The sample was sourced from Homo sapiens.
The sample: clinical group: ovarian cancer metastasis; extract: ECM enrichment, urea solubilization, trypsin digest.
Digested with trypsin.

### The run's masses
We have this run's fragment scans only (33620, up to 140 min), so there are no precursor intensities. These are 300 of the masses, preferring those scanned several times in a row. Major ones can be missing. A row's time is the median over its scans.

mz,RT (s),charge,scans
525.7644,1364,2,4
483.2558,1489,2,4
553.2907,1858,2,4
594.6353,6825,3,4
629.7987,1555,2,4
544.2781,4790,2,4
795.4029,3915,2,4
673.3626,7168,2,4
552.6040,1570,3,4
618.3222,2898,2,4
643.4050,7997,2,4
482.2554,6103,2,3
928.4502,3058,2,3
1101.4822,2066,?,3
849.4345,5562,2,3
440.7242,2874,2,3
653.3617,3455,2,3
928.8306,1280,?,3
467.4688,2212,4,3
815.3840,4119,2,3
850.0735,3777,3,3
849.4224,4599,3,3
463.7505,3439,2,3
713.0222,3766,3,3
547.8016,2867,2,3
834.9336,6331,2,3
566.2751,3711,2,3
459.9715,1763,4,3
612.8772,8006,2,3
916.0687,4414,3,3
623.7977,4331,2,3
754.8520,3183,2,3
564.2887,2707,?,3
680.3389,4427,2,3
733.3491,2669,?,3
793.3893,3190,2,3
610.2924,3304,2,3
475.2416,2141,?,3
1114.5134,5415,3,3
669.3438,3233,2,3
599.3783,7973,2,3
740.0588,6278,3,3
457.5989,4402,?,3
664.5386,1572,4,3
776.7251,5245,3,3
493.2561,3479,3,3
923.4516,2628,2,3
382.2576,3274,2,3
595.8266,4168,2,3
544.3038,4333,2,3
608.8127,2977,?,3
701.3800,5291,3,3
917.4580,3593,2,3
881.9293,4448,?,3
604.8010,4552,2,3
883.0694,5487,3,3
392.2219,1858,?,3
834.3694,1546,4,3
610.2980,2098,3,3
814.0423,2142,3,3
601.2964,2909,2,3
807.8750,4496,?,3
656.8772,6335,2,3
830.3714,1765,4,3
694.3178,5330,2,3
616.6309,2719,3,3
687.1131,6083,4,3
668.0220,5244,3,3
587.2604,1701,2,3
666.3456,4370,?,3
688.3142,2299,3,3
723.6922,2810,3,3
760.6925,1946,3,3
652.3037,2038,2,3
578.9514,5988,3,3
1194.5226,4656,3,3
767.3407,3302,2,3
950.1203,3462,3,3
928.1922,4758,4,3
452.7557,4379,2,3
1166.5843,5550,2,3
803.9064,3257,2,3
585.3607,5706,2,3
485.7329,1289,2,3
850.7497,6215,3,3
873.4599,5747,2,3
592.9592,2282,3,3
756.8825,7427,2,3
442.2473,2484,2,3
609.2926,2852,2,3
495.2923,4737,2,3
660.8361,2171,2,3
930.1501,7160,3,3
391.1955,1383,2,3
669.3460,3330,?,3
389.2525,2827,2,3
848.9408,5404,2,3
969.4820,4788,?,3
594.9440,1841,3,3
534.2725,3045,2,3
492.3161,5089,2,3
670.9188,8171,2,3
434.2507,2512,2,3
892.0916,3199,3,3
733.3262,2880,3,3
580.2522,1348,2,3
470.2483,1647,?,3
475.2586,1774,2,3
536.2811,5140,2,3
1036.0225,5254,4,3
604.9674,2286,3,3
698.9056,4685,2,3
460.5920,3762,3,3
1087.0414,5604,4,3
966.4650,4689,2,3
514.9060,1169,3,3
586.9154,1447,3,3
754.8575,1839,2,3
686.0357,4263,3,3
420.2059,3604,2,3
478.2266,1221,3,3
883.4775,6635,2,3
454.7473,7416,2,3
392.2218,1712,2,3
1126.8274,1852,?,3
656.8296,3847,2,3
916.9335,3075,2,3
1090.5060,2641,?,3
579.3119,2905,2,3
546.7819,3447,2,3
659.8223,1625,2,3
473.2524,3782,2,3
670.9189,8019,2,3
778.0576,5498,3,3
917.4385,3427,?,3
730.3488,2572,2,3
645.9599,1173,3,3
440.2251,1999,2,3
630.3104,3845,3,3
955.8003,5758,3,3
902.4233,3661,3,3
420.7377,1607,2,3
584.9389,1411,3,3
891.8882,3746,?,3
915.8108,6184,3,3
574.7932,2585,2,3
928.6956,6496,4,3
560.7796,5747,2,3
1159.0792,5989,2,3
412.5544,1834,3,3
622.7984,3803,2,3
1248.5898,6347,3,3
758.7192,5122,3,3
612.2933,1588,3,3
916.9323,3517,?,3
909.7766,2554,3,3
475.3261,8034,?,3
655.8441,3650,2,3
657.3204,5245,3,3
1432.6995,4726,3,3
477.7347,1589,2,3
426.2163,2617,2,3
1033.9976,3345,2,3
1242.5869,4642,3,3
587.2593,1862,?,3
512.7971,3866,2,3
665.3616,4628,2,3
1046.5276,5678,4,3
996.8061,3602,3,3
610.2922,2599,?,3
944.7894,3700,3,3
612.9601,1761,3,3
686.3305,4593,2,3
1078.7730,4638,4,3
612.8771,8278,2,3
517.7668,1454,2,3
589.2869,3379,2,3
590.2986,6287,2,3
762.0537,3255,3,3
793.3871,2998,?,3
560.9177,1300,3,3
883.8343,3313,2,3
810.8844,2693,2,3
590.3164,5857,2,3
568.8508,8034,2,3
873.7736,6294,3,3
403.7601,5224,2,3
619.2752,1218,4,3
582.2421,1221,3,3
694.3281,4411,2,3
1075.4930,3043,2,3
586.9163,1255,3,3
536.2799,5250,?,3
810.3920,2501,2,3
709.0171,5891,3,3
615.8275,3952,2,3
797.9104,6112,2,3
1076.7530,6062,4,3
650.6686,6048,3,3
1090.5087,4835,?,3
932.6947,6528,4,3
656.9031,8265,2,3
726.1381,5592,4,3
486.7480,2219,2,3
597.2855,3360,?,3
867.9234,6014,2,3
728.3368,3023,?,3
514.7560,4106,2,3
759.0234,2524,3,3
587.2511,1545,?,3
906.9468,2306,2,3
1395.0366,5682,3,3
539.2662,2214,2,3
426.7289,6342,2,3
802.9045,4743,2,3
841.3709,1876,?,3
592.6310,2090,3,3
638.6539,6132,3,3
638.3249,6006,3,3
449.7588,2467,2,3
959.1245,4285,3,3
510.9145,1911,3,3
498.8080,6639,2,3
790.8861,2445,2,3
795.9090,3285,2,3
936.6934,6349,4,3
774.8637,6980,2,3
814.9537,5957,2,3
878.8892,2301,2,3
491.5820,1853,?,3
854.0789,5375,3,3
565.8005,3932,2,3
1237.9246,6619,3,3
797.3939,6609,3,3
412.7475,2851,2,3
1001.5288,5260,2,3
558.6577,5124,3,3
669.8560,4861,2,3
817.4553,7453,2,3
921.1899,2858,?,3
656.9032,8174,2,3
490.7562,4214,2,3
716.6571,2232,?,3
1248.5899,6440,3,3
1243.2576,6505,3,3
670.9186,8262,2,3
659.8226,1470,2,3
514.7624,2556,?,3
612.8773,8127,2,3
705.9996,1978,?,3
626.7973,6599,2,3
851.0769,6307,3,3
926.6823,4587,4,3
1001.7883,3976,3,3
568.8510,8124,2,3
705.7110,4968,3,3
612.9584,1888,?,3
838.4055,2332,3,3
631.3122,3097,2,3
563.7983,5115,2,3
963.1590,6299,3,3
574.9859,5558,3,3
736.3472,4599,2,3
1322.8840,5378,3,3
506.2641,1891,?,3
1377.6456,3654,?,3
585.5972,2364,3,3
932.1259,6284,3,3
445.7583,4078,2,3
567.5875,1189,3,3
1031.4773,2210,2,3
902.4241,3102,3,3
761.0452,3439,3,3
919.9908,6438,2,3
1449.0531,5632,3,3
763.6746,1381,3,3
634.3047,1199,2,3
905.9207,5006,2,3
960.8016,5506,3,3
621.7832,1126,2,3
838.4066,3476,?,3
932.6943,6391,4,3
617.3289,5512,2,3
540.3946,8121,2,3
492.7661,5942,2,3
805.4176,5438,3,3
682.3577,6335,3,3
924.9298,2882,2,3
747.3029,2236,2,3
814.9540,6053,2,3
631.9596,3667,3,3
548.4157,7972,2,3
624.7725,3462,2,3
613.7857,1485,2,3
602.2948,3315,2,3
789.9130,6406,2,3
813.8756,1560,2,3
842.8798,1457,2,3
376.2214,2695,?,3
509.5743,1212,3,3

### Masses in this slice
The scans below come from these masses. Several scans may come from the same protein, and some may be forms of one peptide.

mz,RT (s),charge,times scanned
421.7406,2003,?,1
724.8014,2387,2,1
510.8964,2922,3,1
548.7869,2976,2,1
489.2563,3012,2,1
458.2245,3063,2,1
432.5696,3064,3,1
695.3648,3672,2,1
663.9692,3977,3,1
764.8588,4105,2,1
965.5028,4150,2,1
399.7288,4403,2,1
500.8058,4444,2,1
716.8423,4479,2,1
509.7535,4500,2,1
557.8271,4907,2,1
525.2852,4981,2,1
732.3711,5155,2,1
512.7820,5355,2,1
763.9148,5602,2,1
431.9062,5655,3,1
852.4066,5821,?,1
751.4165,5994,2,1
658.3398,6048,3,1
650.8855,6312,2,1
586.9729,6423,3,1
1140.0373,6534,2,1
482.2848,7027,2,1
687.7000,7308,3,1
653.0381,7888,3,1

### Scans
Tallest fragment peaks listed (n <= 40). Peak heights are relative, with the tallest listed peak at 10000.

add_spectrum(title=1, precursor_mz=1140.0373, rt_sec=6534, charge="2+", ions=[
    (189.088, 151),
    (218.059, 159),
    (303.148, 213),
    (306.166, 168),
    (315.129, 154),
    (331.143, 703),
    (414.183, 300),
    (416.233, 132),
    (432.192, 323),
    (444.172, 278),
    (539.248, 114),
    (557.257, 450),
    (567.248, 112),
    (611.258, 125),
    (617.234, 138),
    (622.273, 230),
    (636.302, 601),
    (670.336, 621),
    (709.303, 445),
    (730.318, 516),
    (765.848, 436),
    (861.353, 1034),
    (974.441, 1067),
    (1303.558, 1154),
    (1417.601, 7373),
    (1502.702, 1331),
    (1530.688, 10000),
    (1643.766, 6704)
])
Best candidate: ADQELLMYSHDNIIC[Carbamidomethyl]GITSV
Confidence: 0.90
Other contenders: none close
Source protein: Guanine nucleotide-binding protein G(I)/G(S)/G(T) subunit beta-2 (GNB2, P62879)
Peak annotations:
| m/z | ion |
|---|---|
| 1530.688 | b13 |
| 1417.601 | b12 |
| 1643.766 | b14 |
| 1502.702 | a13 |
| 1303.558 | b11 |
| 331.143 | int IC[Carbamidomethyl]G |
| 670.336 | b6 |
| 636.302 | y6 |
| 557.257 | b5 |
| 709.303 | b12^2+ |
| 765.848 | b13^2+ |
| 432.192 | int C[Carbamidomethyl]GIT |
| 444.172 | b4 |
| 306.166 | y3 |
| 218.059 | int C[Carbamidomethyl]G |
| 315.129 | b3 |
| 189.088 | int TS |
| 539.248 | b5-H2O |

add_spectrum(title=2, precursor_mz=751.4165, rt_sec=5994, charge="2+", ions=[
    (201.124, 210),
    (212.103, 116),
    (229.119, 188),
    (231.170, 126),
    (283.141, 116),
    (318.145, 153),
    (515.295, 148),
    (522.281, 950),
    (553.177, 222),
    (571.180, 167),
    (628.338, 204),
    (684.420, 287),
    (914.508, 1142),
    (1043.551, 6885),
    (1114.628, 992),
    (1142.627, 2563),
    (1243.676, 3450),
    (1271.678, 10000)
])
Best candidate: IRPLGFTEEVEVI
Confidence: 0.90
Other contenders: none close
Source protein: Integrin beta-1 (ITGB1, P05556)
Peak annotations:
| m/z | ion |
|---|---|
| 1271.678 | b11 |
| 1043.551 | b9 |
| 1243.676 | a11 |
| 1142.627 | b10 |
| 914.508 | b8 |
| 1114.628 | a10 |
| 522.281 | b9^2+ |
| 684.420 | b6 |
| 201.124 | int EV-CO |
| 229.119 | int EV |
| 231.170 | y2 |

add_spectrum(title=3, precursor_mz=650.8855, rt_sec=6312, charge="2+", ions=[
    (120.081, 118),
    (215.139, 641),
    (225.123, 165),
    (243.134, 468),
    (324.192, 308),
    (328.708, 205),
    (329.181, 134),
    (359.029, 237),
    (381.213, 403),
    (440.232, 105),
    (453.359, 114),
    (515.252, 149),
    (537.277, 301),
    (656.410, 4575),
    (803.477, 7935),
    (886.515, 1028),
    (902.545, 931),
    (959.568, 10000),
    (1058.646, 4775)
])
Best candidate: ELVGVFPTLIGR
Confidence: 0.90
Other contenders: none close
Source protein: Sushi repeat-containing protein SRPX (SRPX, P78539)
Peak annotations:
| m/z | ion |
|---|---|
| 959.568 | y9 |
| 803.477 | y7 |
| 1058.646 | y10 |
| 656.410 | y6 |
| 902.545 | y8 |
| 215.139 | a2 |
| 243.134 | b2 |
| 381.213 | b4-H2O |
| 324.192 | b3-H2O |
| 328.708 | y6^2+ |
| 225.123 | b2-H2O |
| 120.081 | imm(F) |

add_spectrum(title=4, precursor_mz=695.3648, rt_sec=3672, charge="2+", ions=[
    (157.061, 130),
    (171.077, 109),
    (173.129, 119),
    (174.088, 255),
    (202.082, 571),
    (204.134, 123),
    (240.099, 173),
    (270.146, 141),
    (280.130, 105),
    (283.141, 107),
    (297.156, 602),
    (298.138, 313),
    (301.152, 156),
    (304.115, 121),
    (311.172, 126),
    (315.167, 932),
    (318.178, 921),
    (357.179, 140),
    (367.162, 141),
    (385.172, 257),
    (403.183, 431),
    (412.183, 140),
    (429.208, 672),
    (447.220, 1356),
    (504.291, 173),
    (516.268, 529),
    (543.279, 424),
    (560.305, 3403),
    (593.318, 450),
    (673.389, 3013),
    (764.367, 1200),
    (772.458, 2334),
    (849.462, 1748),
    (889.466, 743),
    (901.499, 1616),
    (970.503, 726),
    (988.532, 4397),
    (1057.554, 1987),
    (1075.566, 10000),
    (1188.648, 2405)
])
Best candidate: NSLSSEVILENGK
Confidence: 0.99
Other contenders: none close
Source protein: Integrin beta-1 (ITGB1, P05556)
Peak annotations:
| m/z | ion |
|---|---|
| 1075.566 | y10 |
| 988.532 | y9 |
| 560.305 | y5 |
| 673.389 | y6 |
| 1188.648 | y11 |
| 772.458 | y7 |
| 1057.554 | y10-H2O |
| 901.499 | y8 |
| 447.220 | y4 |
| 315.167 | b3 |
| 318.178 | y3 |
| 429.208 | y4-H2O |
| 297.156 | b3-H2O |
| 202.082 | b2 |
| 403.183 | int SSEV |
| 543.279 | y5-NH3 |
| 298.138 | b3-NH3 |
| 385.172 | b4-NH3 |
| 174.088 | a2 |
| 301.152 | y3-NH3 |
| 357.179 | int LEN |
| 204.134 | y2 |
| 304.115 | int SSE |

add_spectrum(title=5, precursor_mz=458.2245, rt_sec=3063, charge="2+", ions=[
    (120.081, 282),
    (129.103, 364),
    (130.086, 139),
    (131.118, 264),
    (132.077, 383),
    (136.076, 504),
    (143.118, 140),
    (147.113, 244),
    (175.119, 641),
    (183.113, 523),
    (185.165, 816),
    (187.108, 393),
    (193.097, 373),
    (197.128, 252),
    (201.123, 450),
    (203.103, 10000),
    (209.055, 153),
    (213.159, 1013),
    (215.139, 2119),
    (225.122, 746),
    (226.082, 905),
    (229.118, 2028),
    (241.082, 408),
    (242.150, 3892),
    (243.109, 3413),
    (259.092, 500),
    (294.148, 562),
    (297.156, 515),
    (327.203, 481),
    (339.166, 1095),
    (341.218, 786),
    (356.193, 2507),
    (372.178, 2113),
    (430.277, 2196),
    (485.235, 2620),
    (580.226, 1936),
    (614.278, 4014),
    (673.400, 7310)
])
Best candidate: NQLEEVPS
Confidence: 0.98
Other contenders: none close
Source protein: Prolargin (PRELP, P51888)
Peak annotations:
| m/z | ion |
|---|---|
| 203.103 | y2 |
| 614.278 | b5 |
| 242.150 | int QL |
| 243.109 | b2 |
| 485.235 | b4 |
| 356.193 | b3 |
| 372.178 | int LEE |
| 229.118 | int EV |
| 339.166 | b3-NH3 |
| 226.082 | b2-NH3 |
| 259.092 | int EE |
| 201.123 | int EV-CO |
| 241.082 | int EE-H2O |
| 197.128 | int VP |

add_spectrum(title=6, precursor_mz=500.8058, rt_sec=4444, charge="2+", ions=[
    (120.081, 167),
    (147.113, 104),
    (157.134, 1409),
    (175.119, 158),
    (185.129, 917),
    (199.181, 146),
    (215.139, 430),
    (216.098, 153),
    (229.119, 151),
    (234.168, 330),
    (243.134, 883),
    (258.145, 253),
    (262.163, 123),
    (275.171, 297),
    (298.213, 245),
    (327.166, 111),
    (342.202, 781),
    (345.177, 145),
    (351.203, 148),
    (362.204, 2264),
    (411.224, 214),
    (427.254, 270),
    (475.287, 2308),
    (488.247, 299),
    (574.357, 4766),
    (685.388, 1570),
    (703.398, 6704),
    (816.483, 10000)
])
Best candidate: ALLEVLSQK
Confidence: 0.99
Other contenders: none close
Source protein: Filamin-A (FLNA, P21333) (or a close relative)
Peak annotations:
| m/z | ion |
|---|---|
| 816.483 | y7 |
| 703.398 | y6 |
| 574.357 | y5 |
| 475.287 | y4 |
| 362.204 | y3 |
| 685.388 | y6-H2O |
| 157.134 | a2 |
| 185.129 | b2 |
| 243.134 | int LE |
| 342.202 | int LEV |
| 215.139 | int LE-CO |
| 275.171 | y2 |
| 427.254 | b4 |
| 258.145 | y2-NH3 |
| 298.213 | b3 |
| 216.098 | int SQ |
| 229.119 | int EV |
| 345.177 | y3-NH3 |
| 147.113 | y1 |

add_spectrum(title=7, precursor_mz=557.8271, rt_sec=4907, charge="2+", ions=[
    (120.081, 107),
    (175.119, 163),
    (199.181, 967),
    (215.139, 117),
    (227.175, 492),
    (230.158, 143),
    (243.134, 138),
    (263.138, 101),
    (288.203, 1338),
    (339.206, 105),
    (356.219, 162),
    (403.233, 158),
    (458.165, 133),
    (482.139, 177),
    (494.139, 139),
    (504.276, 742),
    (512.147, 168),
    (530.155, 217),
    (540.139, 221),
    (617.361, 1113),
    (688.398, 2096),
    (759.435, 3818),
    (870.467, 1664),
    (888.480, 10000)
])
Best candidate: LLEAALTDLR
Confidence: 0.99
Other contenders: none close
Source protein: Sushi domain-containing protein 2 (SUSD2, Q9UGT4)
Peak annotations:
| m/z | ion |
|---|---|
| 888.480 | y8 |
| 759.435 | y7 |
| 688.398 | y6 |
| 870.467 | y8-H2O |
| 288.203 | y2 |
| 617.361 | y5 |
| 199.181 | a2 |
| 504.276 | y4 |
| 227.175 | b2 |
| 175.119 | y1 |
| 356.219 | b3 |
| 403.233 | y3 |
| 243.134 | int LE |
| 215.139 | int LT |

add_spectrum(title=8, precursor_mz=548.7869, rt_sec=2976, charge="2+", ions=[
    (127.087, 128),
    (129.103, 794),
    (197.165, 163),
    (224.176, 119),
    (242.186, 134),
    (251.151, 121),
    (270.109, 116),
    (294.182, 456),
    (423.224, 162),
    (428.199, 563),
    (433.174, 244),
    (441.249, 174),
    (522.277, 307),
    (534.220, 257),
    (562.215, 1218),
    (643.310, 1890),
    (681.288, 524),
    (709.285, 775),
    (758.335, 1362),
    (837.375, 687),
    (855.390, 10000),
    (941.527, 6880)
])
Best candidate: KLPDGYEFK
Confidence: 0.99
Other contenders: none close
Source protein: Galectin-1 (LGALS1, P09382)
Peak annotations:
| m/z | ion |
|---|---|
| 855.390 | y7 |
| 643.310 | y5 |
| 758.335 | y6 |
| 562.215 | int PDGYE |
| 129.103 | y1-H2O |
| 709.285 | int PDGYEF |
| 837.375 | y7-H2O |
| 428.199 | y7^2+ |
| 294.182 | y2 |
| 433.174 | int PDGY |
| 423.224 | y3 |
| 242.186 | b2 |
| 224.176 | b2-H2O |
| 270.109 | int PDG |

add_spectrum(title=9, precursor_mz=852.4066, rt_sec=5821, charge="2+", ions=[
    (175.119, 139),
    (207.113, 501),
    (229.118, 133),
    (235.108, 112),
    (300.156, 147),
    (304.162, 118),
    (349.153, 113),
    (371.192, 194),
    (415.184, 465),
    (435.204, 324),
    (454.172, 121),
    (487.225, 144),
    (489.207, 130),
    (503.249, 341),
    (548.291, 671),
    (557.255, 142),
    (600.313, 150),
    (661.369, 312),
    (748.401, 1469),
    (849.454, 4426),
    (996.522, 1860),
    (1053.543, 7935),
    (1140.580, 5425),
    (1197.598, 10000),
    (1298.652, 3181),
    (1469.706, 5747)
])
Best candidate: SFGGGTGSGFTSLLMER
Confidence: 0.99
Other contenders: none close
Source protein: Tubulin alpha-1A chain (TUBA1A, Q71U36) (or a close relative)
Peak annotations:
| m/z | ion |
|---|---|
| 1197.598 | y11 |
| 1053.543 | y9 |
| 1469.706 | y15 |
| 1140.580 | y10 |
| 849.454 | y7 |
| 1298.652 | y12 |
| 996.522 | y8 |
| 748.401 | y6 |
| 548.291 | y4 |
| 207.113 | a2 |
| 435.204 | y3 |
| 661.369 | y5 |
| 175.119 | y1 |
| 489.207 | b6-H2O |
| 304.162 | y2 |
| 349.153 | b4 |
| 235.108 | b2 |

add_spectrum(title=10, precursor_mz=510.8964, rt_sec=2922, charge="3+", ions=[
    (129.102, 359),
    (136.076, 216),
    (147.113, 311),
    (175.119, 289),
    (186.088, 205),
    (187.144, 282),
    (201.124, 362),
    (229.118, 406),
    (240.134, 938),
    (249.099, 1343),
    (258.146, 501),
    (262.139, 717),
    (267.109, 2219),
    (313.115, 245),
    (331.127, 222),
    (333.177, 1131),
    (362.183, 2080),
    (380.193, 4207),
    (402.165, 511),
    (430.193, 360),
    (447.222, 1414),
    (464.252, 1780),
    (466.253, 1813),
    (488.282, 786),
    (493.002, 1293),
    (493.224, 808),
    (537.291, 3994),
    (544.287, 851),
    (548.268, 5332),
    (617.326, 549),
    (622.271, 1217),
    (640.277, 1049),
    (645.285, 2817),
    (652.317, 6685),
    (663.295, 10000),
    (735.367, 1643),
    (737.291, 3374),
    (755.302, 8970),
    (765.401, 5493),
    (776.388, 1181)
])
Best candidate: EHIMEDLDTNADK
Confidence: 0.99
Other contenders: none close
Source protein: Protein S100-A9 (S100A9, P06702)
Peak annotations:
| m/z | ion |
|---|---|
| 663.295 | y6 |
| 755.302 | b6 |
| 548.268 | y5 |
| 380.193 | b3 |
| 737.291 | b6-H2O |
| 645.285 | y6-H2O |
| 267.109 | b2 |
| 362.183 | b3-H2O |
| 447.222 | y4 |
| 249.099 | b2-H2O |
| 622.271 | b5-H2O |
| 333.177 | y3 |
| 640.277 | b5 |
| 493.224 | b4-H2O |
| 262.139 | y2 |
| 402.165 | int DTNA |
| 229.118 | int DL |
| 201.124 | int DL-CO |
| 430.193 | y4-NH3 |
| 129.102 | y1-H2O |
| 147.113 | y1 |
| 313.115 | int DTN-H2O |
| 331.127 | int DTN |
| 186.088 | int NA |

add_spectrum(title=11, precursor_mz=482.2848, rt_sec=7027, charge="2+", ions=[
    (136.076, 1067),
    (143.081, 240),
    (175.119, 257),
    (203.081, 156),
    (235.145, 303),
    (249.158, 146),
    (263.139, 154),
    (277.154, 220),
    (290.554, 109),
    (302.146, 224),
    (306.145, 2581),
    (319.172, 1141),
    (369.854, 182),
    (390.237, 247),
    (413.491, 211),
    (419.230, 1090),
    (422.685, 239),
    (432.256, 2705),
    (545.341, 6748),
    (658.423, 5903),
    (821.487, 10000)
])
Best candidate: [Carbamyl]-VYLLIGSR
Confidence: 0.85
Other contenders: none close
Source protein: Olfactomedin-like protein 1 (OLFML1, Q6UWY5)
Peak annotations:
| m/z | ion |
|---|---|
| 821.487 | y7 |
| 545.341 | y5 |
| 658.423 | y6 |
| 432.256 | y4 |
| 306.145 | b2 |
| 319.172 | y3 |
| 419.230 | b3 |
| 136.076 | imm(Y) |
| 175.119 | y1 |
| 390.237 | int YLL |
| 143.081 | b1 |
| 302.146 | y3-NH3 |
| 277.154 | int YL |
| 249.158 | int YL-CO |

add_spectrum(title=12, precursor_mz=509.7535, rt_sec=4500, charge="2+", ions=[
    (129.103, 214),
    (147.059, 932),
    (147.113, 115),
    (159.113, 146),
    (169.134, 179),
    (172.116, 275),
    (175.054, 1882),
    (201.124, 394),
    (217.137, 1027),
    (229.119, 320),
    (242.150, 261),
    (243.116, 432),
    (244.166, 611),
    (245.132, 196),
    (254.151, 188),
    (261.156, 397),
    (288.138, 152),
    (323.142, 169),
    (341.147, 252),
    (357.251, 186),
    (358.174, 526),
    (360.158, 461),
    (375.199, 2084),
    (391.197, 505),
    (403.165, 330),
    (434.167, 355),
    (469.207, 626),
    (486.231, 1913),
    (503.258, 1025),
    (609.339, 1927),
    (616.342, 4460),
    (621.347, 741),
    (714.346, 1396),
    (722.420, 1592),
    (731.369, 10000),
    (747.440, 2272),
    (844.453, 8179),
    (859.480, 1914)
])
Best candidate: [Carbamyl]-MLDLQNNK
Confidence: 0.90
Other contenders: none close
Source protein: Asporin (ASPN, Q9BXN1)
Peak annotations:
| m/z | ion |
|---|---|
| 731.369 | y6 |
| 844.453 | y7 |
| 616.342 | y5 |
| 375.199 | y3 |
| 486.231 | y4-NH3 |
| 175.054 | b1 |
| 714.346 | y6-NH3 |
| 503.258 | y4 |
| 147.059 | a1 |
| 358.174 | y3-NH3 |
| 261.156 | y2 |
| 201.124 | int LD-CO |
| 403.165 | b3 |
| 229.119 | int LD |
| 242.150 | int LQ |
| 129.103 | y1-H2O |
| 288.138 | b2 |
| 147.113 | y1 |

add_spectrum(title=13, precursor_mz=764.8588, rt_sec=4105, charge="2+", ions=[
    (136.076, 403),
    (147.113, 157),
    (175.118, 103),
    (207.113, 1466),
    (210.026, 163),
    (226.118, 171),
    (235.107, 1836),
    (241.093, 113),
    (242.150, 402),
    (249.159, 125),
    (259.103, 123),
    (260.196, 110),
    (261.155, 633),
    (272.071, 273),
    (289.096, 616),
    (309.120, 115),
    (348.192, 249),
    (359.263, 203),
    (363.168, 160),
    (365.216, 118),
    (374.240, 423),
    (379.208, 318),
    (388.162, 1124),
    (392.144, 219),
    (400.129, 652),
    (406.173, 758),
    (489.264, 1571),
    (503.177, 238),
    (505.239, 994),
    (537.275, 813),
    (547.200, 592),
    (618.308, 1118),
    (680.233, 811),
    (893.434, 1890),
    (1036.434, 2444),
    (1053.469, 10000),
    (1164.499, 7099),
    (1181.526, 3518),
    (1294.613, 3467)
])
Best candidate: AYIQC[Carbamidomethyl]QFEDLNK
Confidence: 0.99
Other contenders: none close
Source protein: Guanine nucleotide-binding protein G(i) subunit alpha-1 (GNAI1, P63096)
Peak annotations:
| m/z | ion |
|---|---|
| 1053.469 | y8 |
| 1164.499 | y9-NH3 |
| 1181.526 | y9 |
| 1294.613 | y10 |
| 1036.434 | y8-NH3 |
| 893.434 | y7 |
| 235.107 | b2 |
| 489.264 | y4 |
| 207.113 | a2 |
| 618.308 | y5 |
| 261.155 | y2 |
| 289.096 | int QC[Carbamidomethyl] |
| 374.240 | y3 |
| 136.076 | imm(Y) |
| 242.150 | int IQ |
| 348.192 | b3 |
| 392.144 | int FED |
| 147.113 | y1 |

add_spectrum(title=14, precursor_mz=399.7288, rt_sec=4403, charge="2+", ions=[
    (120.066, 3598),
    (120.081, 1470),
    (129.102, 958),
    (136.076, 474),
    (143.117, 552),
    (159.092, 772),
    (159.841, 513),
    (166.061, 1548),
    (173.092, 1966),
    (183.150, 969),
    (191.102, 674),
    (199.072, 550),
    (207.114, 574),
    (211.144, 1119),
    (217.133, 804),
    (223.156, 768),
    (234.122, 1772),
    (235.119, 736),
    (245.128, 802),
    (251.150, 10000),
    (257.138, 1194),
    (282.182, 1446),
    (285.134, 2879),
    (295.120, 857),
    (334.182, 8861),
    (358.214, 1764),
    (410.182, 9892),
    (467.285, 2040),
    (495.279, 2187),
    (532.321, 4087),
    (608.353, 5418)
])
Best candidate: IHFPLAT
Confidence: 0.90
Other contenders: none close
Source protein: Tubulin alpha-1A chain (TUBA1A, Q71U36) (or a close relative)
Peak annotations:
| m/z | ion |
|---|---|
| 251.150 | b2 |
| 334.182 | y6-H2O^2+ |
| 608.353 | b5 |
| 120.066 | y1 |
| 285.134 | int HF |
| 495.279 | b4 |
| 173.092 | y2-H2O |
| 358.214 | int FPL |
| 120.081 | imm(F) |
| 282.182 | int PLA |
| 257.138 | int HF-CO |
| 211.144 | int PL |
| 183.150 | int PL-CO |
| 217.133 | int FP-CO |
| 245.128 | int FP |
| 223.156 | a2 |
| 191.102 | y2 |

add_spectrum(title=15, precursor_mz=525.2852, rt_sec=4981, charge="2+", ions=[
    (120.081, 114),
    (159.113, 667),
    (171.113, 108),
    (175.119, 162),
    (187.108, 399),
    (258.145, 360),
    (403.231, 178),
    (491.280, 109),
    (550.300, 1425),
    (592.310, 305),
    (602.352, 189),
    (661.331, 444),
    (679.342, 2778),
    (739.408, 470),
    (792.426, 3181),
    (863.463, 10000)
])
Best candidate: SVALEFLDR
Confidence: 0.99
Other contenders: none close
Source protein: Filamin-A (FLNA, P21333) (or a close relative)
Peak annotations:
| m/z | ion |
|---|---|
| 863.463 | y7 |
| 792.426 | y6 |
| 679.342 | y5 |
| 550.300 | y4 |
| 159.113 | a2 |
| 661.331 | y5-H2O |
| 187.108 | b2 |
| 258.145 | b3 |
| 403.231 | y3 |
| 175.119 | y1 |
| 120.081 | imm(F) |
| 171.113 | int VA |

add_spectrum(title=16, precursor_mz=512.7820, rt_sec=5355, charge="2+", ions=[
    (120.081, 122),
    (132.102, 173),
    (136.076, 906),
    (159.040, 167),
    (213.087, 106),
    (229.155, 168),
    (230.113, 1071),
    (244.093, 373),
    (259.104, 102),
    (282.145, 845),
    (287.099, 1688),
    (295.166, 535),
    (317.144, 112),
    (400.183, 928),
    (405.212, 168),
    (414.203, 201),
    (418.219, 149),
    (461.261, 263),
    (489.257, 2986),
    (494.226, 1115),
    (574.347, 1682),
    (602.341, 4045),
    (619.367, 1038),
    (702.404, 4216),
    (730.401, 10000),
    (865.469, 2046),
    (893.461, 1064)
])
Best candidate: RFNALQYL
Confidence: 0.99
Other contenders: none close
Source protein: Lumican (LUM, P51884)
Peak annotations:
| m/z | ion |
|---|---|
| 730.401 | b6 |
| 702.404 | a6 |
| 602.341 | b5 |
| 489.257 | b4 |
| 865.469 | a7 |
| 574.347 | a5 |
| 893.461 | b7 |
| 136.076 | imm(Y) |
| 295.166 | y2 |
| 461.261 | a4 |
| 132.102 | y1 |
| 405.212 | y3-H2O |
| 418.219 | b3 |
| 120.081 | imm(F) |

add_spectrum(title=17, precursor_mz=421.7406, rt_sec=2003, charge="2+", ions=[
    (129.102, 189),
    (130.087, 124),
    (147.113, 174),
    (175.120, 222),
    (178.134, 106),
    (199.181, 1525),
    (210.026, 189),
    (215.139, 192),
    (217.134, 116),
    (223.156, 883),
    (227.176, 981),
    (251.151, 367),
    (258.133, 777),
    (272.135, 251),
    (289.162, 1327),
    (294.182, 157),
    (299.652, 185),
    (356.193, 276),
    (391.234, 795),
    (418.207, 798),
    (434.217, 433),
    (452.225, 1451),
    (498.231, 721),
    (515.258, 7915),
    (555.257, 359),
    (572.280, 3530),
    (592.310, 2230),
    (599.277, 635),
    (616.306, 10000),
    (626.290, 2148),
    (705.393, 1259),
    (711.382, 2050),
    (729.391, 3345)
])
Best candidate: ILTPENR
Confidence: 0.99
Other contenders: none close
Source protein: EGF-containing fibulin-like extracellular matrix protein 1 (EFEMP1, Q12805) (or a close relative)
Peak annotations:
| m/z | ion |
|---|---|
| 616.306 | y5 |
| 515.258 | y4 |
| 729.391 | y6 |
| 711.382 | y6-H2O |
| 199.181 | a2 |
| 289.162 | y2 |
| 227.176 | b2 |
| 418.207 | y3 |
| 258.133 | y4^2+ |
| 498.231 | y4-NH3 |
| 599.277 | y5-NH3 |
| 356.193 | y6-H2O^2+ |
| 272.135 | y2-NH3 |
| 175.120 | y1 |
| 215.139 | int LT |
| 299.652 | y5-H2O^2+ |

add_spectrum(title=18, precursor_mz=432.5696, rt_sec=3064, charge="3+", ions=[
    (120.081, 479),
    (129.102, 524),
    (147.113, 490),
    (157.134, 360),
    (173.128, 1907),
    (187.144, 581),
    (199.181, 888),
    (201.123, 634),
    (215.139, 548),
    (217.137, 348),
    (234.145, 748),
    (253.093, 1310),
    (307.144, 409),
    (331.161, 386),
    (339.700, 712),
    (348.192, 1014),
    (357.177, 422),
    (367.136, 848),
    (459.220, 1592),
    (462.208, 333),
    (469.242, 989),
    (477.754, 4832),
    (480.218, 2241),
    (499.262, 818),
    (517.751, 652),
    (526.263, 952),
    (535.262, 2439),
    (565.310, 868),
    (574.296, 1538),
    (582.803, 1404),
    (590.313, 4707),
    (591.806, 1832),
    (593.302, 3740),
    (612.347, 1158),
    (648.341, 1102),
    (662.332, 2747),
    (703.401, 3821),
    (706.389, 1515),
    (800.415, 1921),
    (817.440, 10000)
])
Best candidate: ILDHNLLENSK
Confidence: 0.99
Other contenders: none close
Source protein: Lumican (LUM, P51884)
Peak annotations:
| m/z | ion |
|---|---|
| 817.440 | y7 |
| 477.754 | y8^2+ |
| 590.313 | y5 |
| 703.401 | y6 |
| 593.302 | b5 |
| 535.262 | y9^2+ |
| 480.218 | int LDHN |
| 800.415 | y7-NH3 |
| 591.806 | y10^2+ |
| 459.220 | y4-H2O |
| 706.389 | b6 |
| 582.803 | y10-H2O^2+ |
| 253.093 | int DH |
| 348.192 | y3 |
| 469.242 | y8-NH3^2+ |
| 526.263 | y9-H2O^2+ |
| 199.181 | a2 |
| 565.310 | a5 |
| 367.136 | int DHN |
| 234.145 | y2 |
| 129.102 | y1-H2O |
| 147.113 | y1 |
| 357.177 | int LEN |
| 331.161 | y3-NH3 |

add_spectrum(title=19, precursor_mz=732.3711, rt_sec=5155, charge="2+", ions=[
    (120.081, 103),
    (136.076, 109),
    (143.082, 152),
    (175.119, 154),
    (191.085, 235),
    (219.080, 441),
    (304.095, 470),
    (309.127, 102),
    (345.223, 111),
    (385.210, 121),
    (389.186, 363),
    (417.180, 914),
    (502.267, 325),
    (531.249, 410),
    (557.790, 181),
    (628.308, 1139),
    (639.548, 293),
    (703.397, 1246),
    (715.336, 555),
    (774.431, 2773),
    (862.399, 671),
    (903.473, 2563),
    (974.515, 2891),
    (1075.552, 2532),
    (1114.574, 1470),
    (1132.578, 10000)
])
Best candidate: SMIGTAEAMNLGIR
Confidence: 0.99
Other contenders: none close
Source protein: 3-hydroxyisobutyrate dehydrogenase, mitochondrial (HIBADH, P31937)
Peak annotations:
| m/z | ion |
|---|---|
| 1132.578 | y11 |
| 974.515 | y9 |
| 774.431 | y7 |
| 903.473 | y8 |
| 1075.552 | y10 |
| 1114.574 | y11-H2O |
| 703.397 | y6 |
| 219.080 | b2 |
| 389.186 | b4 |
| 191.085 | a2 |
| 557.790 | y11-H2O^2+ |
| 175.119 | y1 |
| 345.223 | y3 |

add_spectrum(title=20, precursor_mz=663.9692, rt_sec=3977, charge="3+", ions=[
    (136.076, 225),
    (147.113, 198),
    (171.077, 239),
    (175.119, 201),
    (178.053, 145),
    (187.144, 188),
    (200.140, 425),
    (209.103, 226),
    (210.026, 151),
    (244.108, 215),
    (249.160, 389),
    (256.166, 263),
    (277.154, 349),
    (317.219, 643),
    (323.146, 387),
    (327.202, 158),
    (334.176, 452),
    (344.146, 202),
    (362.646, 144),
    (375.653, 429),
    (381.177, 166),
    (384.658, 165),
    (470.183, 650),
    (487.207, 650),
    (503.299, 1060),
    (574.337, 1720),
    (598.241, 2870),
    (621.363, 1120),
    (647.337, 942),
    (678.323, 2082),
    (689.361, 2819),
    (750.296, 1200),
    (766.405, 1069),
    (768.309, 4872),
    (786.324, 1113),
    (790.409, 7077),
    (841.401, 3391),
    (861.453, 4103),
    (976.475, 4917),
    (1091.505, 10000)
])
Best candidate: AHNM[Oxidation]QSTLDDATDAWGIK
Confidence: 0.99
Other contenders: none close
Source protein: Stomatin (STOM, P27105)
Peak annotations:
| m/z | ion |
|---|---|
| 1091.505 | y10 |
| 790.409 | y7 |
| 976.475 | y9 |
| 768.309 | b7-H2O |
| 861.453 | y8 |
| 598.241 | b5 |
| 689.361 | y6 |
| 574.337 | y5 |
| 786.324 | b7 |
| 503.299 | y4 |
| 470.183 | b4 |
| 317.219 | y3 |
| 323.146 | b3 |
| 209.103 | b2 |
| 244.108 | int WG |
| 344.146 | int LDD |
| 147.113 | y1 |
| 384.658 | b7-H2O^2+ |

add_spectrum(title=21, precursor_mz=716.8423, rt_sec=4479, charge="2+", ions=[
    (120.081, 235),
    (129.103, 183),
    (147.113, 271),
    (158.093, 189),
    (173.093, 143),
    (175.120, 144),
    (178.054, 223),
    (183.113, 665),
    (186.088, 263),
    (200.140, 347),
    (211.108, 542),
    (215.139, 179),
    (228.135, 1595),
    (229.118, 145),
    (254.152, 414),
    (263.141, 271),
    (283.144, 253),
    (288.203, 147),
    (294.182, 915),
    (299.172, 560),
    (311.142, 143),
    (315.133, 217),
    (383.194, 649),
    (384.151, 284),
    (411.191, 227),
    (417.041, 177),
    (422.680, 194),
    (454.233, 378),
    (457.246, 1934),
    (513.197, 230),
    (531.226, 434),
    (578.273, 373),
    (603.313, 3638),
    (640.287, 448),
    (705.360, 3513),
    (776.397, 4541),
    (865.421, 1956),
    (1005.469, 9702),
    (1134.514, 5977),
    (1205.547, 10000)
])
Best candidate: LNAENN[Deamidated]ATFYFK
Confidence: 0.75
Other contenders: LNAEN[Deamidated]NATFYFK - 0.25
Positional isomers that this scan does not fully resolve.
Source protein: Kininogen-1 (KNG1, P01042)
Peak annotations (first sequence):
| m/z | ion |
|---|---|
| 1205.547 | y10 |
| 1005.469 | y8 |
| 1134.514 | y9 |
| 776.397 | y6 |
| 705.360 | y5 |
| 457.246 | y3 |
| 228.135 | b2 |
| 294.182 | y2 |
| 299.172 | b3 |
| 211.108 | b2-NH3 |
| 200.140 | a2 |
| 147.113 | y1 |
| 186.088 | int NA |
| 283.144 | int FY-CO |
| 120.081 | imm(F) |
| 411.191 | b4-NH3 |
| 315.133 | int NAE |
| 158.093 | int NA-CO |
| 129.103 | y1-H2O |
| 311.142 | int FY |
| 173.093 | int AT |

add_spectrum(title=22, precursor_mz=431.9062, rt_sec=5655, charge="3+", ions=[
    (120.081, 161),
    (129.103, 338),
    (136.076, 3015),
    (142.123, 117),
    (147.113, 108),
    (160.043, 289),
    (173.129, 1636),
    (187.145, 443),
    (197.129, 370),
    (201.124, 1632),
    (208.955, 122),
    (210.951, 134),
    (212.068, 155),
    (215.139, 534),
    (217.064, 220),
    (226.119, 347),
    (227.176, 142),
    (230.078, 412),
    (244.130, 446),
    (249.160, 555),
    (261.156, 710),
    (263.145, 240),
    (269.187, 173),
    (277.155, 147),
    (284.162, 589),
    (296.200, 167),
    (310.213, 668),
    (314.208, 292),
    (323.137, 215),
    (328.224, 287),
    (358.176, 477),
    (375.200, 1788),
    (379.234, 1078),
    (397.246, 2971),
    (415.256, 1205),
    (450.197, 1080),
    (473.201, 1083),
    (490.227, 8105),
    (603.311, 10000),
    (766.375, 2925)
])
Best candidate: SLLTLYLDNNK
Confidence: 0.99
Other contenders: none close
Source protein: Lumican (LUM, P51884)
Peak annotations:
| m/z | ion |
|---|---|
| 603.311 | y5 |
| 490.227 | y4 |
| 136.076 | imm(Y) |
| 397.246 | b4-H2O |
| 766.375 | y6 |
| 375.200 | y3 |
| 173.129 | a2 |
| 201.124 | b2 |
| 415.256 | b4 |
| 473.201 | y4-NH3 |
| 261.156 | y2 |
| 310.213 | int LLT-H2O |
| 249.160 | int LY-CO |
| 215.139 | int LT |
| 358.176 | y3-NH3 |
| 244.130 | y2-NH3 |
| 187.145 | int LT-CO |
| 230.078 | int DN |
| 197.129 | int LT-H2O |
| 129.103 | y1-H2O |
| 314.208 | b3 |
| 328.224 | int LLT |
| 296.200 | b3-H2O |
| 277.155 | int LY |
| 227.176 | int LL |
| 147.113 | y1 |

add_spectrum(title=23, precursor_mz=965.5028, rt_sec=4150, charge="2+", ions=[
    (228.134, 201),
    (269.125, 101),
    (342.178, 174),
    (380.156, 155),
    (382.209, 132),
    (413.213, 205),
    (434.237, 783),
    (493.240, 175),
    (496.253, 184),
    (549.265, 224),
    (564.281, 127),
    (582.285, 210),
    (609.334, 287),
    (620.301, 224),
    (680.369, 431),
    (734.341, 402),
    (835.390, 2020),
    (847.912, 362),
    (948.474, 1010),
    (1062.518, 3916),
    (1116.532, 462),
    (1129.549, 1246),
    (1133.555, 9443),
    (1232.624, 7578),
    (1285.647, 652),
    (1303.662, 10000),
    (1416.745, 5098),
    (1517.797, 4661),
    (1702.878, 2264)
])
Best candidate: VQNATLAVANITNADSATR
Confidence: 0.99
Other contenders: none close
Source protein: Stomatin (STOM, P27105)
Peak annotations:
| m/z | ion |
|---|---|
| 1303.662 | y13 |
| 1133.555 | y11 |
| 1232.624 | y12 |
| 1416.745 | y14 |
| 1517.797 | y15 |
| 1062.518 | y10 |
| 1702.878 | y17 |
| 835.390 | y8 |
| 948.474 | y9 |
| 434.237 | y4 |
| 1285.647 | y13-H2O |
| 1116.532 | y11-NH3 |
| 680.369 | b7-H2O |
| 734.341 | y7 |
| 609.334 | b6-H2O |
| 620.301 | y6 |
| 549.265 | y5 |
| 413.213 | b4 |
| 228.134 | b2 |
| 496.253 | b5-H2O |
| 342.178 | b3 |

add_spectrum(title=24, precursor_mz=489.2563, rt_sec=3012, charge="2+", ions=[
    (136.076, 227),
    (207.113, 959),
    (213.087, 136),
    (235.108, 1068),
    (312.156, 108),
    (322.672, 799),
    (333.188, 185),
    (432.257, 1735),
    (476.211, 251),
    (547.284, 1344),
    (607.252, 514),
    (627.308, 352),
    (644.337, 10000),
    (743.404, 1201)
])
Best candidate: AYVPDVTGR
Confidence: 0.99
Other contenders: none close
Source protein: Filamin-A (FLNA, P21333)
Peak annotations:
| m/z | ion |
|---|---|
| 644.337 | y6 |
| 432.257 | y4 |
| 547.284 | y5 |
| 743.404 | y7 |
| 235.108 | b2 |
| 207.113 | a2 |
| 322.672 | y6^2+ |
| 136.076 | imm(Y) |
| 333.188 | y3 |
| 213.087 | int PD |
| 312.156 | int VPD |

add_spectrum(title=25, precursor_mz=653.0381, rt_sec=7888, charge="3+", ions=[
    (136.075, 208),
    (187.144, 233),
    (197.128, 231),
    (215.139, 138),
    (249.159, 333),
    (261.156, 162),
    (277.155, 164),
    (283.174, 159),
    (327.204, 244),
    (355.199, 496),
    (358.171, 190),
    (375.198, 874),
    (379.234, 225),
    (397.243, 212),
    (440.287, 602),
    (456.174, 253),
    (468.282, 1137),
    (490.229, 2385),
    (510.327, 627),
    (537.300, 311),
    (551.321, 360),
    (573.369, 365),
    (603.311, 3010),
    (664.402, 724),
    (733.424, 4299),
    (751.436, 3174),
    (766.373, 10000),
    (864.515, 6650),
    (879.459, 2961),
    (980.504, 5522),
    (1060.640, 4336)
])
Relative to scan 22, this peptide measures about 663.40 Da heavier. Recurring here: scan 22's y2, y3, y4, y5 and y6. Shifted by that mass: scan 22's b2 to 864.515 (b9 here).
Best candidate: LPSGLPVSLLTLYLDNNK
Confidence: 0.99
Other contenders: none close
Source protein: Lumican (LUM, P51884)
Peak annotations:
| m/z | ion |
|---|---|
| 766.373 | y6 |
| 864.515 | b9 |
| 980.504 | y8 |
| 1060.640 | b11-H2O |
| 733.424 | b8-H2O |
| 751.436 | b8 |
| 603.311 | y5 |
| 879.459 | y7 |
| 490.229 | y4 |
| 468.282 | b5 |
| 375.198 | y3 |
| 664.402 | b7 |
| 510.327 | int PVSLL |
| 440.287 | a5 |
| 355.199 | b4 |
| 551.321 | int PSGLPV |
| 249.159 | int LY-CO |
| 327.204 | a4 |
| 187.144 | int LT-CO |
| 197.128 | int PV |
| 397.243 | int LPVS |
| 136.075 | imm(Y) |
| 358.171 | y3-NH3 |
| 277.155 | int LY |
| 261.156 | y2 |
| 215.139 | int LT |

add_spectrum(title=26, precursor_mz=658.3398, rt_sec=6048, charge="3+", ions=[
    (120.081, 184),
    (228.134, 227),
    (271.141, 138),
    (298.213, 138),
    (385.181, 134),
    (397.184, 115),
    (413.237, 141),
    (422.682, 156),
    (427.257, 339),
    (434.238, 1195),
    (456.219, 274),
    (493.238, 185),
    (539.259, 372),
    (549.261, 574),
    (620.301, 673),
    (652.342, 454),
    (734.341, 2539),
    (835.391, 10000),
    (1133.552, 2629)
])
Relative to scan 23, this peptide measures about 43.01 Da heavier. Recurring here: scan 23's y4, y5, y6, y7, y8 and y11. Moved by the same mass: scan 23's b2 to 271.141, b3 to 385.181, b4 to 456.219.
Best candidate: [Carbamyl]-VQNATLAVANITNADSATR
Confidence: 0.80
Other contenders: none close
Source protein: Stomatin (STOM, P27105), if the peptide is right
Peak annotations:
| m/z | ion |
|---|---|
| 835.391 | y8 |
| 1133.552 | y11 |
| 734.341 | y7 |
| 434.238 | y4 |
| 620.301 | y6 |
| 549.261 | y5 |
| 652.342 | y13^2+ |
| 539.259 | b5-H2O |
| 456.219 | b4 |
| 228.134 | int NI |
| 271.141 | b2 |
| 385.181 | b3 |

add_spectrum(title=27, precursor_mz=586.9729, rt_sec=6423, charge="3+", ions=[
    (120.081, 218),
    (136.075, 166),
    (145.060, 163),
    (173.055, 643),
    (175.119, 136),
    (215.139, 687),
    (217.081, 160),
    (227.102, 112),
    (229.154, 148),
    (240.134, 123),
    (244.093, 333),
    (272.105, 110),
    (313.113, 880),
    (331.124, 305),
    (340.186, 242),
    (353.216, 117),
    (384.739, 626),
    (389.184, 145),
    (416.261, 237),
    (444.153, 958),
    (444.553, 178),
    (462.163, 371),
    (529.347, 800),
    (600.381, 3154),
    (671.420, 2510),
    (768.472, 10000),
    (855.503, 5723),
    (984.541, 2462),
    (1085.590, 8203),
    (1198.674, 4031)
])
Best candidate: [Carbamyl]-EASMVITESPAALQLR
Confidence: 0.85
Other contenders: none close
Source protein: Stomatin (STOM, P27105)
Peak annotations:
| m/z | ion |
|---|---|
| 768.472 | y7 |
| 1085.590 | y10 |
| 855.503 | y8 |
| 1198.674 | y11 |
| 600.381 | y5 |
| 671.420 | y6 |
| 984.541 | y9 |
| 444.153 | b4-H2O |
| 313.113 | b3-H2O |
| 529.347 | y4 |
| 215.139 | int IT |
| 173.055 | b1 |
| 384.739 | y7^2+ |
| 462.163 | b4 |
| 244.093 | b2 |
| 331.124 | b3 |
| 416.261 | y3 |
| 145.060 | a1 |
| 217.081 | int ES |
| 389.184 | int ASMV |
| 175.119 | y1 |
| 240.134 | int PAA |
| 353.216 | int PAAL |

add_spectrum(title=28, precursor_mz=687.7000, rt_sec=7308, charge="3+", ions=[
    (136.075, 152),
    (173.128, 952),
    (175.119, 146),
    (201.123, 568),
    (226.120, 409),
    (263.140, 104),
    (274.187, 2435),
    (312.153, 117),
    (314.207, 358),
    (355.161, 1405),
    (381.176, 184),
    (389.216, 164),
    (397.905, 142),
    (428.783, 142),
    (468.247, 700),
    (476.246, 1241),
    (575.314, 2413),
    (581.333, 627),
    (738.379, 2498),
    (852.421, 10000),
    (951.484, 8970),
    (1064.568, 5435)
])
Best candidate: SLLSEPQELLVNYVSDVR
Confidence: 0.99
Other contenders: none close
Source protein: Cell surface glycoprotein MUC18 (MCAM, P43121)
Peak annotations:
| m/z | ion |
|---|---|
| 852.421 | y7 |
| 951.484 | y8 |
| 1064.568 | y9 |
| 738.379 | y6 |
| 274.187 | y2 |
| 575.314 | y5 |
| 355.161 | int EPQ |
| 476.246 | y4 |
| 173.128 | a2 |
| 468.247 | int PQEL |
| 581.333 | int PQELL |
| 201.123 | b2 |
| 226.120 | int PQ |
| 314.207 | b3 |
| 389.216 | y3 |
| 136.075 | imm(Y) |
| 175.119 | y1 |
| 263.140 | int YV |

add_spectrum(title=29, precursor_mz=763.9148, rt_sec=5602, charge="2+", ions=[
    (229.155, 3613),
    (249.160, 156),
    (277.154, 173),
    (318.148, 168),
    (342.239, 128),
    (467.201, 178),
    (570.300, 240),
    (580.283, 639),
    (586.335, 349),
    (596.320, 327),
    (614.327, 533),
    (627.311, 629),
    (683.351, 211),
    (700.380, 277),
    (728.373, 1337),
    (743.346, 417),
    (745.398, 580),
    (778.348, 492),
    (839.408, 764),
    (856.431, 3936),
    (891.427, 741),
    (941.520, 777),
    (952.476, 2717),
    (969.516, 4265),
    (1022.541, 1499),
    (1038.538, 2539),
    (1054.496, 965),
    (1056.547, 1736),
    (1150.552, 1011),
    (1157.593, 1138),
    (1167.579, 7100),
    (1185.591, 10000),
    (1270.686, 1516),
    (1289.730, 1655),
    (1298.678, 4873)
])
Best candidate: LYLSHNQLSEIPL
Confidence: 0.99
Other contenders: none close
Source protein: Asporin (ASPN, Q9BXN1)
Peak annotations:
| m/z | ion |
|---|---|
| 1185.591 | b10 |
| 1167.579 | b10-H2O |
| 1298.678 | b11 |
| 969.516 | b8 |
| 856.431 | b7 |
| 229.155 | y2 |
| 1038.538 | b9-H2O |
| 1056.547 | b9 |
| 1270.686 | a11 |
| 728.373 | b6 |
| 1157.593 | a10 |
| 941.520 | a8 |
| 839.408 | b7-NH3 |
| 614.327 | b5 |
| 586.335 | a5 |
| 596.320 | b5-H2O |
| 700.380 | a6 |
| 467.201 | int SHNQ |
| 277.154 | b2 |
| 249.160 | a2 |
| 342.239 | y3 |

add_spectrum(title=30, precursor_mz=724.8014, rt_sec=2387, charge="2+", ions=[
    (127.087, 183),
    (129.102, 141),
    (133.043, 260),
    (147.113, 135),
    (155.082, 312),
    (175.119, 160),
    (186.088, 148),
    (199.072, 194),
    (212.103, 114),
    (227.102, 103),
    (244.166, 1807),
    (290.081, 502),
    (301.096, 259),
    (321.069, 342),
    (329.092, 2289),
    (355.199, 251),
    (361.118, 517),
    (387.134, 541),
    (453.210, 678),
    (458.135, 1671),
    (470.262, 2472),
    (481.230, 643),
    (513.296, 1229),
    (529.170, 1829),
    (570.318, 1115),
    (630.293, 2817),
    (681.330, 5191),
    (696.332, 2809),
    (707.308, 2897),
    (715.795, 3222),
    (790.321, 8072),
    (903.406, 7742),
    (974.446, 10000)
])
Best candidate: QGC[Carbamidomethyl]EALC[Carbamidomethyl]C[Carbamidomethyl]PEPK
Confidence: 0.99
Other contenders: none close
Source protein: C4b-binding protein alpha chain (C4BPA, P04003)
Peak annotations:
| m/z | ion |
|---|---|
| 974.446 | y8 |
| 790.321 | y6 |
| 903.406 | y7 |
| 715.795 | precursor-H2O^2+ |
| 630.293 | y5 |
| 470.262 | y4 |
| 329.092 | b3-NH3 |
| 529.170 | b5-NH3 |
| 244.166 | y2 |
| 458.135 | b4-NH3 |
| 387.134 | int C[Carbamidomethyl]PE |
| 361.118 | int C[Carbamidomethyl]EA |
| 290.081 | int C[Carbamidomethyl]E |
| 321.069 | int C[Carbamidomethyl]C[Carbamidomethyl] |
| 133.043 | imm(C(cam)) |
| 355.199 | y3-H2O |
| 186.088 | b2 |
| 129.102 | y1-H2O |
| 147.113 | y1 |
| 227.102 | int PE |

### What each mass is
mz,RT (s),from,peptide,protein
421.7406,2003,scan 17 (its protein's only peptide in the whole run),ILTPENR,EFEMP1 (or a close relative) (rests on one peptide)
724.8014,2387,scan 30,QGC[Carbamidomethyl]EALC[Carbamidomethyl]C[Carbamidomethyl]PEPK,C4BPA
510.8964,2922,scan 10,EHIMEDLDTNADK,S100A9
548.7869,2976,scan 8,KLPDGYEFK,LGALS1
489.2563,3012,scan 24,AYVPDVTGR,FLNA
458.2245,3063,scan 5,NQLEEVPS,PRELP
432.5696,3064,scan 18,ILDHNLLENSK,LUM
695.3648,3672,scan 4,NSLSSEVILENGK,ITGB1
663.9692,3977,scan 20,AHNM[Oxidation]QSTLDDATDAWGIK,STOM
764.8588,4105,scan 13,AYIQC[Carbamidomethyl]QFEDLNK,GNAI1
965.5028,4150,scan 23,VQNATLAVANITNADSATR,STOM
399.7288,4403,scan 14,IHFPLAT,TUBA1A (or a close relative)
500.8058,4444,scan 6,ALLEVLSQK,FLNA (or a close relative)
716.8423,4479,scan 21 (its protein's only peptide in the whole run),LNAENN[Deamidated]ATFYFK (site uncertain),KNG1 (rests on one peptide)
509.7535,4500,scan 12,[Carbamyl]-MLDLQNNK,ASPN
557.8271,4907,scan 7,LLEAALTDLR,SUSD2
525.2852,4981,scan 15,SVALEFLDR,FLNA (or a close relative)
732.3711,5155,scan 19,SMIGTAEAMNLGIR,HIBADH
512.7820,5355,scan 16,RFNALQYL,LUM
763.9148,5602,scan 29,LYLSHNQLSEIPL,ASPN
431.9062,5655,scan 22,SLLTLYLDNNK,LUM
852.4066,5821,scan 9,SFGGGTGSGFTSLLMER,TUBA1A (or a close relative)
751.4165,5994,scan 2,IRPLGFTEEVEVI,ITGB1
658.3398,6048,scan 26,[Carbamyl]-VQNATLAVANITNADSATR (uncertain),"STOM, if the peptide is right"
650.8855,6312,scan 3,ELVGVFPTLIGR,SRPX
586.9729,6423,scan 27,[Carbamyl]-EASMVITESPAALQLR,STOM
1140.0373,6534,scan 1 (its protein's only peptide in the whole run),ADQELLMYSHDNIIC[Carbamidomethyl]GITSV,GNB2 (rests on one peptide)
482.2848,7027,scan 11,[Carbamyl]-VYLLIGSR,OLFML1
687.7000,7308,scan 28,SLLSEPQELLVNYVSDVR,MCAM
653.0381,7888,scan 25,LPSGLPVSLLTLYLDNNK,LUM

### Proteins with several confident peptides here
- Scans 2 and 4: 2 peptides of Integrin beta-1 (ITGB1, P05556). These scans cover residues 376-388 and 445-457 of its 798 residues.
- Scans 6, 15 and 24: 3 peptides of Filamin-A (FLNA, P21333). These scans cover residues 79-87, 108-116 and 1607-1615 of its 2647 residues. 2 of the peptides could also come from a close relative.
- Scans 9 and 14: 2 peptides of Tubulin alpha-1A chain (TUBA1A, Q71U36). These scans cover residues 140-156 and 265-271 of its 451 residues. Each could also come from a close relative.
- Scans 12 and 29: 2 peptides of Asporin (ASPN, Q9BXN1). These scans cover residues 106-113 and 155-167 of its 380 residues.
- Scans 16, 18, 22 and 25: 4 peptides of Lumican (LUM, P51884). These scans cover residues 96-106, 199-216 and 227-234 of its 338 residues.
- Scans 20, 23 and 27: 3 peptides of Stomatin (STOM, P27105). These scans cover residues 126-144, 171-188 and 236-251 of its 288 residues. Scan 26 may belong here too.